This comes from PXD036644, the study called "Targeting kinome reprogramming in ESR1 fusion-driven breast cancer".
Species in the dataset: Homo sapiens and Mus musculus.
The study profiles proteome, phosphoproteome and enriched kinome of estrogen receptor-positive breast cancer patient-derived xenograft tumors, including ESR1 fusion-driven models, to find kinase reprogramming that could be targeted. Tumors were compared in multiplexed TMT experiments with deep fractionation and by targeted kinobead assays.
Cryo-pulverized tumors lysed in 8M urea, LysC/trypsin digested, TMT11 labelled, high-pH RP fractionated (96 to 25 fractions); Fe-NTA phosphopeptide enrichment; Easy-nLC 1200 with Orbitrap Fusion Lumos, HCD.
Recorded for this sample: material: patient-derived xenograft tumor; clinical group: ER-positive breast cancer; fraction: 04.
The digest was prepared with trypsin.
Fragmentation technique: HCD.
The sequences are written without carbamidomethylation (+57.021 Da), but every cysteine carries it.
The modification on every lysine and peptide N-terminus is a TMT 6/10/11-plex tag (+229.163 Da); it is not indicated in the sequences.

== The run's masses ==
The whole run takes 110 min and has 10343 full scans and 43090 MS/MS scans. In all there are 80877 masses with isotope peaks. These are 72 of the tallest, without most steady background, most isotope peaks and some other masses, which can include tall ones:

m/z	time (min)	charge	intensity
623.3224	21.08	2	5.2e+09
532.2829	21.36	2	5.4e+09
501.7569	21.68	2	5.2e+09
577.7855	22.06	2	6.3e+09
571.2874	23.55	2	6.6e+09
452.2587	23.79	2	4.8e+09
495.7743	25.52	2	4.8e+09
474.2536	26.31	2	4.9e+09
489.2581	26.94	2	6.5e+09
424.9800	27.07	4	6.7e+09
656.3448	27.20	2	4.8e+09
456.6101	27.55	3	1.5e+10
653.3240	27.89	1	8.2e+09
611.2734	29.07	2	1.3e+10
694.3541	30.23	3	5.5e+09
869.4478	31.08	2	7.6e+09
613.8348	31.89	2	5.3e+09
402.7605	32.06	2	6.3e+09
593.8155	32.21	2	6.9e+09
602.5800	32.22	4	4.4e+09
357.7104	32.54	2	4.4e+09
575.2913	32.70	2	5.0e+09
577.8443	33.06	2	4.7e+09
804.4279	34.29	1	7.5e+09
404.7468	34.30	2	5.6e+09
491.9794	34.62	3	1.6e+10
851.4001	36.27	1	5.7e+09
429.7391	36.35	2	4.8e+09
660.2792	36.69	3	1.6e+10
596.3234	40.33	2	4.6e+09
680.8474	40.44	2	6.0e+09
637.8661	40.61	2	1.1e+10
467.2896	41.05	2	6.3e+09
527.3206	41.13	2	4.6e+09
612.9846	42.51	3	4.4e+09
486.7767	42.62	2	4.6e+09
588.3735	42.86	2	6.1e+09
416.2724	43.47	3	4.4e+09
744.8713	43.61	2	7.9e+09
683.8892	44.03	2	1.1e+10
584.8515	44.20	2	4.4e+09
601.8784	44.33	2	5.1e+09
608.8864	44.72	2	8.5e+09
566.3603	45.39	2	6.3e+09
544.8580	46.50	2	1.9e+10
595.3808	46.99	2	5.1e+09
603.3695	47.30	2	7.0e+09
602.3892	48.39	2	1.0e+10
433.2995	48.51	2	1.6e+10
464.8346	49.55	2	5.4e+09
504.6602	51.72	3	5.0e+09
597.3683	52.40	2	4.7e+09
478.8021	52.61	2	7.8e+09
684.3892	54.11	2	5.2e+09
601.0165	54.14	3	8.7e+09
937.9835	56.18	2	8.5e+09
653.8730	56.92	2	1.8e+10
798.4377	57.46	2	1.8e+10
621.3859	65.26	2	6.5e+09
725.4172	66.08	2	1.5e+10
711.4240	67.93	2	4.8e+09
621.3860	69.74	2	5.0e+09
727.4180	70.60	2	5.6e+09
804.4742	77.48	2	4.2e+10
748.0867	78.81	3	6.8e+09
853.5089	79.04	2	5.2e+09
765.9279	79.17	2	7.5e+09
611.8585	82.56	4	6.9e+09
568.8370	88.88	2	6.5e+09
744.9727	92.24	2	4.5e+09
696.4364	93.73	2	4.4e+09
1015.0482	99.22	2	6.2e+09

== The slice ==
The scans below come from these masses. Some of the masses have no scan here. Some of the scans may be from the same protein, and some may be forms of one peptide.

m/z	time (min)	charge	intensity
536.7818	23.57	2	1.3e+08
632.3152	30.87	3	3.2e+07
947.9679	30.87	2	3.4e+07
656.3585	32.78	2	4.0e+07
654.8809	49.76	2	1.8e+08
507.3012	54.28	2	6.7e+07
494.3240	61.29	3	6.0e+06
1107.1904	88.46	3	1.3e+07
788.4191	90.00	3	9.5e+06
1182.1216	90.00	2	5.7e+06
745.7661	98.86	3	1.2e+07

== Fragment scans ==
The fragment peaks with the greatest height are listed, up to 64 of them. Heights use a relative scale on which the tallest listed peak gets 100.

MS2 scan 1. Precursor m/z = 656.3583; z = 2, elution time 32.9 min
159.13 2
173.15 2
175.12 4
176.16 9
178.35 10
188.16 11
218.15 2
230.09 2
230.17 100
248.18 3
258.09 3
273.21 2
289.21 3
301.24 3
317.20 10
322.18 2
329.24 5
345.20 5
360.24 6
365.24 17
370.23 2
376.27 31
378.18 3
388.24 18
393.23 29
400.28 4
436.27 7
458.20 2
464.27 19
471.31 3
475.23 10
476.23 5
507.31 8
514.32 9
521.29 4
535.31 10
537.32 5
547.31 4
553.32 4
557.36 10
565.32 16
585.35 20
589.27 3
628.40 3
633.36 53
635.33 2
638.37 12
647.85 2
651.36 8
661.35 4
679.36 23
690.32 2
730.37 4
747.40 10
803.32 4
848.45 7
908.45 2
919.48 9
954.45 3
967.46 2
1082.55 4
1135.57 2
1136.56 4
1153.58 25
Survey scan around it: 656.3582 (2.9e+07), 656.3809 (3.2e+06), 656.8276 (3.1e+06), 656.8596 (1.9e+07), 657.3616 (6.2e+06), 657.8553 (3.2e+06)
Proposed sequence: YATNPCK
Confidence: confident, 98%
Alternative assignments: none
Source protein: Low-density lipoprotein receptor-related protein 2 (LRP2, P98164, Homo sapiens) (or a close relative)
Ion assignments:
| m/z | ion |
|---|---|
| 230.17 | cleaved tag |
| 365.24 | a1 |
| 376.27 | y1 |
| 393.23 | b1 |
| 436.27 | a2 |
| 464.27 | b2 |
| 537.32 | a3 |
| 547.31 | b3-H2O |
| 565.32 | b3 |
| 633.36 | y3 |
| 647.85 | precursor-NH3²⁺ |
| 651.36 | a4 |
| 661.35 | b4-H2O |
| 679.36 | b4 |
| 730.37 | y4-NH3 |
| 747.40 | y4 |
| 848.45 | y5 |
| 919.48 | y6 |

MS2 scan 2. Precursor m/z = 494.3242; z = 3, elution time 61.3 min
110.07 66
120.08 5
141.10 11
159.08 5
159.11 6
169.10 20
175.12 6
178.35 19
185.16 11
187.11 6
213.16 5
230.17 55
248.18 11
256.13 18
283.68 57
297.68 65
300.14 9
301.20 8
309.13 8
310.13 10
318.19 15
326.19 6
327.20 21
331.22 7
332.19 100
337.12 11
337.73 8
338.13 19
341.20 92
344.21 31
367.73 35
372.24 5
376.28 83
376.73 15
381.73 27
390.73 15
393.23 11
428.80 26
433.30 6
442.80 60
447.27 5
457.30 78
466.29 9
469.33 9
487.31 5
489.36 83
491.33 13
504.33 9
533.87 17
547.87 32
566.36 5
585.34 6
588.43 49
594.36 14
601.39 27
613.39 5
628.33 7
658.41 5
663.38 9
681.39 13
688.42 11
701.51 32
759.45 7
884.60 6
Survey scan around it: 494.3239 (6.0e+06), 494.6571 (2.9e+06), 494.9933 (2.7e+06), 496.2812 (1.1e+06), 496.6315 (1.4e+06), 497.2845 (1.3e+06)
Proposed sequence: NLHSVLVIK
Confidence: confident, 99%
Alternative assignments: none
Source protein: Ran-binding protein 6 (RANBP6, O60518, Homo sapiens)
Ion assignments:
| m/z | ion |
|---|---|
| 110.07 | imm(H) |
| 159.11 | int SV-CO |
| 169.10 | int SV-H2O |
| 185.16 | int VL-CO |
| 187.11 | int SV |
| 213.16 | int VL |
| 230.17 | cleaved tag |
| 297.68 | b3²⁺ |
| 332.19 | b4-H2O²⁺ |
| 341.20 | b4²⁺ |
| 344.21 | b1 |
| 376.28 | y1 |
| 381.73 | b5-H2O²⁺ |
| 390.73 | b5²⁺ |
| 447.27 | b6²⁺ |
| 457.30 | b2 |
| 489.36 | y2 |
| 566.36 | a3 |
| 588.43 | y3 |
| 594.36 | b3 |
| 663.38 | b4-H2O |
| 681.39 | b4 |
| 701.51 | y4 |

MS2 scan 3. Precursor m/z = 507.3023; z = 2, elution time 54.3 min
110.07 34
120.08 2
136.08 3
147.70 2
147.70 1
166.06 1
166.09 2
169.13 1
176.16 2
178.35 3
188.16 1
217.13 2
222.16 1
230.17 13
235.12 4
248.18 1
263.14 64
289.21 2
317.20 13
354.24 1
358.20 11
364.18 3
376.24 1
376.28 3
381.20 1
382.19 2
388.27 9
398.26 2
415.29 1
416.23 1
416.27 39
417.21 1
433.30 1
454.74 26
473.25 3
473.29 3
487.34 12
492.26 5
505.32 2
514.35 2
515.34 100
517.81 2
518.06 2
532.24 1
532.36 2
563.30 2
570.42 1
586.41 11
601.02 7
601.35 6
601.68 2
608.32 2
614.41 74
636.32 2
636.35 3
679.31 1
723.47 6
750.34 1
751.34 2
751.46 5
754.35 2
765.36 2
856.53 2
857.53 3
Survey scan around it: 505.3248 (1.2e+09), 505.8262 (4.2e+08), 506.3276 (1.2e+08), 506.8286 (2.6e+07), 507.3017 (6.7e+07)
Proposed sequence: SVVVHPF
Confidence: fairly confident, 95%
Alternative assignments: none
Source protein: Low-density lipoprotein receptor-related protein 2 (LRP2, P98164, Homo sapiens)
Ion assignments:
| m/z | ion |
|---|---|
| 110.07 | imm(H) |
| 120.08 | imm(F) |
| 166.09 | y1 |
| 230.17 | cleaved tag |
| 235.12 | int HP |
| 263.14 | y2 |
| 289.21 | a1 |
| 317.20 | b1 |
| 376.24 | b5²⁺ |
| 382.19 | y3-H2O |
| 388.27 | a2 |
| 398.26 | b2-H2O |
| 416.27 | b2 |
| 487.34 | a3 |
| 515.34 | b3 |
| 586.41 | a4 |
| 614.41 | b4 |
| 723.47 | a5 |
| 751.46 | b5 |

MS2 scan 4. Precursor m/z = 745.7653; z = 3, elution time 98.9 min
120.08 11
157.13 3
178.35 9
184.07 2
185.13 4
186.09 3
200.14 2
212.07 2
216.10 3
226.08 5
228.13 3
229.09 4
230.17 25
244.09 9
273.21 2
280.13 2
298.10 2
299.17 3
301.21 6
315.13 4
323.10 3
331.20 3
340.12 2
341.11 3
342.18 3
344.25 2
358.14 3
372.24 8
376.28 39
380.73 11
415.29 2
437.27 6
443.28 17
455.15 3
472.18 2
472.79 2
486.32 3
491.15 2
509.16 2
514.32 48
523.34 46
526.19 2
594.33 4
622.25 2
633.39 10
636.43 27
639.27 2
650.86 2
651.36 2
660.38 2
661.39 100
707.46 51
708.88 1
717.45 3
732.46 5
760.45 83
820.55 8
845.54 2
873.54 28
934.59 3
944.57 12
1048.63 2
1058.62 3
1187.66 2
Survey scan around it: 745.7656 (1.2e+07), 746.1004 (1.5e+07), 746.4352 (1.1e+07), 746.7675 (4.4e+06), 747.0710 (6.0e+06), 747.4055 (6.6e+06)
Proposed sequence: AAAAFVLANENNIALFK
Confidence: confident, 99%
Alternative assignments: none
Source protein: Ran-binding protein 6 (RANBP6, O60518, Homo sapiens)
Ion assignments:
| m/z | ion |
|---|---|
| 120.08 | imm(F) |
| 157.13 | int LA-CO |
| 185.13 | int LA |
| 186.09 | int AN |
| 200.14 | int NI-CO |
| 216.10 | int NE-CO |
| 226.08 | int NE-H2O |
| 228.13 | int NI |
| 229.09 | int NN |
| 230.17 | cleaved tag |
| 244.09 | int NE |
| 273.21 | a1 |
| 299.17 | int LAN |
| 301.21 | b1 |
| 315.13 | int ANE |
| 340.12 | int NEN-H2O |
| 342.18 | int NNI |
| 344.25 | a2 |
| 358.14 | int NEN |
| 372.24 | b2 |
| 376.28 | y1 |
| 415.29 | a3 |
| 443.28 | b3 |
| 472.18 | int NENN |
| 486.32 | a4 |
| 514.32 | b4 |
| 523.34 | y2 |
| 633.39 | a5 |
| 636.43 | y3 |
| 661.39 | b5 |
| 707.46 | y4 |
| 732.46 | a6 |
| 760.45 | b6 |
| 820.55 | y5 |
| 845.54 | a7 |
| 873.54 | b7 |
| 934.59 | y6 |
| 944.57 | b8 |
| 1048.63 | y7 |
| 1058.62 | b9 |
| 1187.66 | b10 |

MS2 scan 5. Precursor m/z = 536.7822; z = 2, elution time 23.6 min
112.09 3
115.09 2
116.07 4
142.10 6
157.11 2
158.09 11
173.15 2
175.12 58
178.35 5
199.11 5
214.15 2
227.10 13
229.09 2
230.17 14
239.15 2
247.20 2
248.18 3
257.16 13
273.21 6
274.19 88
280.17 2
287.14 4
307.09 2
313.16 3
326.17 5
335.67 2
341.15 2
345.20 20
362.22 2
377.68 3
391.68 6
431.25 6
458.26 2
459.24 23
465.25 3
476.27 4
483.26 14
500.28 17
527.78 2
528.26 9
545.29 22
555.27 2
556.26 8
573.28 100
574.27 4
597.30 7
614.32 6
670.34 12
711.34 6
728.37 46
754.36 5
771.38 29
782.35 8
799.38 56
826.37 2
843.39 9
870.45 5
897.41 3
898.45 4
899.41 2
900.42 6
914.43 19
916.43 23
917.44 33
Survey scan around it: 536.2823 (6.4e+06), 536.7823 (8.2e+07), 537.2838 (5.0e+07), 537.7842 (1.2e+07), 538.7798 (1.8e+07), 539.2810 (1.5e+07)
Proposed sequence: DNNPEVR
Confidence: confident, 99%
Alternative assignments: none
Source protein: Ran-binding protein 6 (RANBP6, O60518, Homo sapiens)
Ion assignments:
| m/z | ion |
|---|---|
| 112.09 | imm(R-NH3) |
| 157.11 | y1-H2O |
| 158.09 | y1-NH3 |
| 175.12 | y1 |
| 199.11 | int PE-CO |
| 227.10 | int PE |
| 229.09 | int NN |
| 230.17 | cleaved tag |
| 257.16 | y2-NH3 |
| 274.19 | y2 |
| 326.17 | int PEV |
| 341.15 | int NPE |
| 345.20 | b1 |
| 431.25 | a2 |
| 459.24 | b2 |
| 483.26 | y4-NH3 |
| 500.28 | y4 |
| 527.78 | precursor-H2O²⁺ |
| 528.26 | precursor-NH3²⁺ |
| 545.29 | a3 |
| 555.27 | b3-H2O |
| 556.26 | b3-NH3 |
| 573.28 | b3 |
| 597.30 | y5-NH3 |
| 614.32 | y5 |
| 670.34 | b4 |
| 711.34 | y6-NH3 |
| 728.37 | y6 |
| 771.38 | a5 |
| 782.35 | b5-NH3 |
| 799.38 | b5 |
| 870.45 | a6 |
| 898.45 | b6 |

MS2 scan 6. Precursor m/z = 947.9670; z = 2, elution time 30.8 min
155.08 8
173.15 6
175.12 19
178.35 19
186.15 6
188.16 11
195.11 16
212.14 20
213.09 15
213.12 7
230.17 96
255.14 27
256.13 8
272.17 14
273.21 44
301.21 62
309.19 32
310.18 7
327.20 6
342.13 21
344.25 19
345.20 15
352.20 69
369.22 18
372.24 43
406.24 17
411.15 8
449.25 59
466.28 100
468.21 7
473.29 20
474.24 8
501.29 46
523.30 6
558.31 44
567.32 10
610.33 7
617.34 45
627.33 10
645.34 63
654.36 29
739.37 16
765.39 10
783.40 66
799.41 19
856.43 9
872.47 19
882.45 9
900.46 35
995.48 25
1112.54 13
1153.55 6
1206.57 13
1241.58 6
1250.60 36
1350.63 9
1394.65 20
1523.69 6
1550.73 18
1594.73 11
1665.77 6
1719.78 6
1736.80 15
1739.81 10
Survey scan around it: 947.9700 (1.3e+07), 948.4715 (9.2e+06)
Proposed sequence: AAEGSPGTPDESTPPPR
Confidence: confident, 99%
Alternative assignments: none
Source protein: LRP chaperone MESD (MESD, Q14696, Homo sapiens)
Ion assignments:
| m/z | ion |
|---|---|
| 155.08 | int PG |
| 175.12 | y1 |
| 195.11 | int PP |
| 213.09 | int PD |
| 230.17 | cleaved tag |
| 255.14 | y2-NH3 |
| 256.13 | int PGT |
| 272.17 | y2 |
| 273.21 | a1 |
| 301.21 | b1 |
| 342.13 | int PDE |
| 344.25 | a2 |
| 352.20 | y3-NH3 |
| 369.22 | y3 |
| 372.24 | b2 |
| 449.25 | y4-NH3 |
| 466.28 | y4 |
| 468.21 | int PGTPD |
| 473.29 | a3 |
| 501.29 | b3 |
| 558.31 | b4 |
| 567.32 | y5 |
| 617.34 | a5 |
| 627.33 | b5-H2O |
| 645.34 | b5 |
| 654.36 | y6 |
| 765.39 | y7-H2O |
| 783.40 | y7 |
| 799.41 | b7 |
| 872.47 | a8 |
| 882.45 | b8-H2O |
| 900.46 | b8 |
| 995.48 | y9 |
| 1112.54 | b10 |
| 1153.55 | y11 |
| 1241.58 | b11 |
| 1250.60 | y12 |
| 1394.65 | y14 |
| 1523.69 | y15 |
| 1594.73 | y16 |

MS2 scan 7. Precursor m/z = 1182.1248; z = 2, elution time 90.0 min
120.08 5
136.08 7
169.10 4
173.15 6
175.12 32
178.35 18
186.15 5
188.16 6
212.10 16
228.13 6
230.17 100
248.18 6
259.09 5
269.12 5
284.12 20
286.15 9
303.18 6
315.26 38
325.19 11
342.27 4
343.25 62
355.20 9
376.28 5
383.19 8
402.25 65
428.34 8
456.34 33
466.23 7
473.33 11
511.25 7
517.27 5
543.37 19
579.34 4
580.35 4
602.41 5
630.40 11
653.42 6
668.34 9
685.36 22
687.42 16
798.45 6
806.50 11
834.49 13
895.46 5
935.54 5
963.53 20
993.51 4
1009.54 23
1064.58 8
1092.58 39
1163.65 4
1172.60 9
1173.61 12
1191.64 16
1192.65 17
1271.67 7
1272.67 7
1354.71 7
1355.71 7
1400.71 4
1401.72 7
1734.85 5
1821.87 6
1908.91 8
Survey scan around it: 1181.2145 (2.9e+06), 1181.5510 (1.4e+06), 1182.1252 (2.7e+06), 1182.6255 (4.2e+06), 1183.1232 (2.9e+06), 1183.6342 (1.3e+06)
Proposed sequence: LLSSGFEEVYPNLPADVQR
Confidence: confident, 99%
Alternative assignments: none
Source protein: Ran-binding protein 6 (RANBP6, O60518, Homo sapiens)
Ion assignments:
| m/z | ion |
|---|---|
| 120.08 | imm(F) |
| 136.08 | imm(Y) |
| 169.10 | int PA |
| 175.12 | y1 |
| 212.10 | int PN |
| 228.13 | int NL |
| 230.17 | cleaved tag |
| 259.09 | int EE |
| 284.12 | int PAD |
| 286.15 | y2-NH3 |
| 303.18 | y2 |
| 315.26 | a1 |
| 325.19 | int PNL |
| 343.25 | b1 |
| 383.19 | int PADV |
| 402.25 | y3 |
| 428.34 | a2 |
| 456.34 | b2 |
| 511.25 | int PADVQ |
| 517.27 | y4 |
| 543.37 | b3 |
| 602.41 | a4 |
| 630.40 | b4 |
| 668.34 | y6-NH3 |
| 685.36 | y6 |
| 687.42 | b5 |
| 798.45 | y7 |
| 806.50 | a6 |
| 834.49 | b6 |
| 895.46 | y8-NH3 |
| 935.54 | a7 |
| 963.53 | b7 |
| 1009.54 | y9 |
| 1064.58 | a8 |
| 1092.58 | b8 |
| 1163.65 | a9 |
| 1172.60 | y10 |
| 1173.61 | precursor-NH3²⁺ |
| 1191.64 | b9 |
| 1192.65 | b9 iso1 |
| 1271.67 | y11 |
| 1272.67 | y11 iso1 |
| 1354.71 | b10 |
| 1355.71 | b10 iso1 |
| 1400.71 | y12 |

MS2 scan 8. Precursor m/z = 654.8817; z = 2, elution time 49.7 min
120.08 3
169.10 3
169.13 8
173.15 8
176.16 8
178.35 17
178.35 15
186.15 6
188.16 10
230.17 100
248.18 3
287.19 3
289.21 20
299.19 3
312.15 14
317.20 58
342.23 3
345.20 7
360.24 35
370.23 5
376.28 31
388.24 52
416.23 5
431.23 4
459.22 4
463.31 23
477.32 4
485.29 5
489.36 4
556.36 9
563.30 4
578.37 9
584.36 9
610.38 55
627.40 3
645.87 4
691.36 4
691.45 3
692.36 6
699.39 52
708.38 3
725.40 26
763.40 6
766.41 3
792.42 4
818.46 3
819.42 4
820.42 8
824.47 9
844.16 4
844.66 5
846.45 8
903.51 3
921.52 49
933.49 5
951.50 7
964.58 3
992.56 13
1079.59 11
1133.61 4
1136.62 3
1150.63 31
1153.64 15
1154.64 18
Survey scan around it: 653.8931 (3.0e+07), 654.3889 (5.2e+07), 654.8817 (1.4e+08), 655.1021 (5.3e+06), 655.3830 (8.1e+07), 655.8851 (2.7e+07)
Proposed sequence: SAPVDFSK
Confidence: confident, 99%
Alternative assignments: none
Source protein: LRP chaperone MESD (MESD, Q14696, Homo sapiens)
Ion assignments:
| m/z | ion |
|---|---|
| 120.08 | imm(F) |
| 169.10 | int AP |
| 230.17 | cleaved tag |
| 289.21 | a1 |
| 312.15 | int PVD |
| 317.20 | b1 |
| 360.24 | a2 |
| 370.23 | b2-H2O |
| 376.28 | y1 |
| 388.24 | b2 |
| 459.22 | int PVDF |
| 463.31 | y2 |
| 485.29 | b3 |
| 556.36 | a4 |
| 584.36 | b4 |
| 610.38 | y3 |
| 645.87 | precursor-H2O²⁺ |
| 699.39 | b5 |
| 708.38 | y4-NH3 |
| 725.40 | y4 |
| 818.46 | a6 |
| 824.47 | y5 |
| 846.45 | b6 |
| 903.51 | y6-H2O |
| 921.52 | y6 |
| 933.49 | b7 |
| 992.56 | y7 |

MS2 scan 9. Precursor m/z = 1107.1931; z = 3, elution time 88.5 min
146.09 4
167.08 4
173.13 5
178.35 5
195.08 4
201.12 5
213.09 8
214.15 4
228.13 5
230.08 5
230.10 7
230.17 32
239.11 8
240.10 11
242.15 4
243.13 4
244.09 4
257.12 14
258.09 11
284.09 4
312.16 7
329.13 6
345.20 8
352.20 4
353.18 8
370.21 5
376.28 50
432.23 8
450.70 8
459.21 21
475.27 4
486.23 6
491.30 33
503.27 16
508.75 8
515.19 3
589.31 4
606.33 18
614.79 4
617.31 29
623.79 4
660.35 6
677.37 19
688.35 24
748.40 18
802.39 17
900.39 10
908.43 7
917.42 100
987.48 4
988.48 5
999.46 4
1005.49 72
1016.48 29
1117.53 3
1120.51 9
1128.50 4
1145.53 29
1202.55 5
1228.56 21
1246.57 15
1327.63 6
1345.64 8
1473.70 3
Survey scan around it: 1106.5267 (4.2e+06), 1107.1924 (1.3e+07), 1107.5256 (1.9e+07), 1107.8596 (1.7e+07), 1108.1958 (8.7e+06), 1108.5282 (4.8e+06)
Proposed sequence: DSANANDVETVQQLLEDGADPCAADDK
Confidence: confident, 99%
Alternative assignments: none
Source protein: Ankyrin repeat domain-containing protein 54 (ANKRD54, Q6NXT1, Homo sapiens)
Ion assignments:
| m/z | ion |
|---|---|
| 173.13 | int TV-CO |
| 201.12 | int TV |
| 213.09 | int DP |
| 214.15 | int QL-CO |
| 228.13 | int VQ |
| 230.08 | int ND |
| 230.10 | int PC-CO |
| 230.17 | cleaved tag |
| 242.15 | int QL |
| 243.13 | int LE |
| 244.09 | int DGA |
| 257.12 | int QQ |
| 258.09 | int PC |
| 329.13 | int PCA |
| 345.20 | b1 |
| 370.21 | int QQL |
| 376.28 | y1 |
| 432.23 | b2 |
| 475.27 | a3 |
| 491.30 | y2 |
| 503.27 | b3 |
| 515.19 | int PCAAD |
| 589.31 | a4 |
| 606.33 | y3 |
| 617.31 | b4 |
| 660.35 | a5 |
| 677.37 | y4 |
| 688.35 | b5 |
| 748.40 | y5 |
| 802.39 | b6 |
| 900.39 | b7-NH3 |
| 908.43 | y6 |
| 917.42 | b7 |
| 987.48 | y7-H2O |
| 988.48 | a8 |
| 999.46 | b8-NH3 |
| 1005.49 | y7 |
| 1016.48 | b8 |
| 1117.53 | a9 |
| 1120.51 | y8 |
| 1128.50 | b9-NH3 |
| 1145.53 | b9 |
| 1228.56 | b10-H2O |
| 1246.57 | b10 |
| 1327.63 | b11-H2O |
| 1345.64 | b11 |
| 1473.70 | b12 |

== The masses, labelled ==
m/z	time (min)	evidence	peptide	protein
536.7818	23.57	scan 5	DNNPEVR	RANBP6
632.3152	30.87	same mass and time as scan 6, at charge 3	AAEGSPGTPDESTPPPR	MESD
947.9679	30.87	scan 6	AAEGSPGTPDESTPPPR	MESD
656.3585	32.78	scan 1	YATNPCK	LRP2 (or a close relative)
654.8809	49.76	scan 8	SAPVDFSK	MESD
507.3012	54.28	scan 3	SVVVHPF	LRP2
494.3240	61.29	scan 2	NLHSVLVIK	RANBP6
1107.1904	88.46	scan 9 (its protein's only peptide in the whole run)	DSANANDVETVQQLLEDGADPCAADDK	ANKRD54 (rests on one peptide)
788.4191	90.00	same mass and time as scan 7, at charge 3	LLSSGFEEVYPNLPADVQR	RANBP6
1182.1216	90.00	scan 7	LLSSGFEEVYPNLPADVQR	RANBP6
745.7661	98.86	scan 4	AAAAFVLANENNIALFK	RANBP6

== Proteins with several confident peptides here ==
- Scans 1 and 3: 2 peptides of Low-density lipoprotein receptor-related protein 2 (LRP2, P98164, Homo sapiens). These scans cover residues 658-664 and 830-836 of its 4655 residues. 1 of the peptides could also come from a close relative.
- Scans 2, 4, 5 and 7: 4 peptides of Ran-binding protein 6 (RANBP6, O60518, Homo sapiens). These scans cover residues 77-95, 204-220, 496-504 and 924-930 of its 1105 residues.
- Scans 6 and 8: 2 peptides of LRP chaperone MESD (MESD, Q14696, Homo sapiens). These scans cover residues 33-49 and 88-95 of its 234 residues.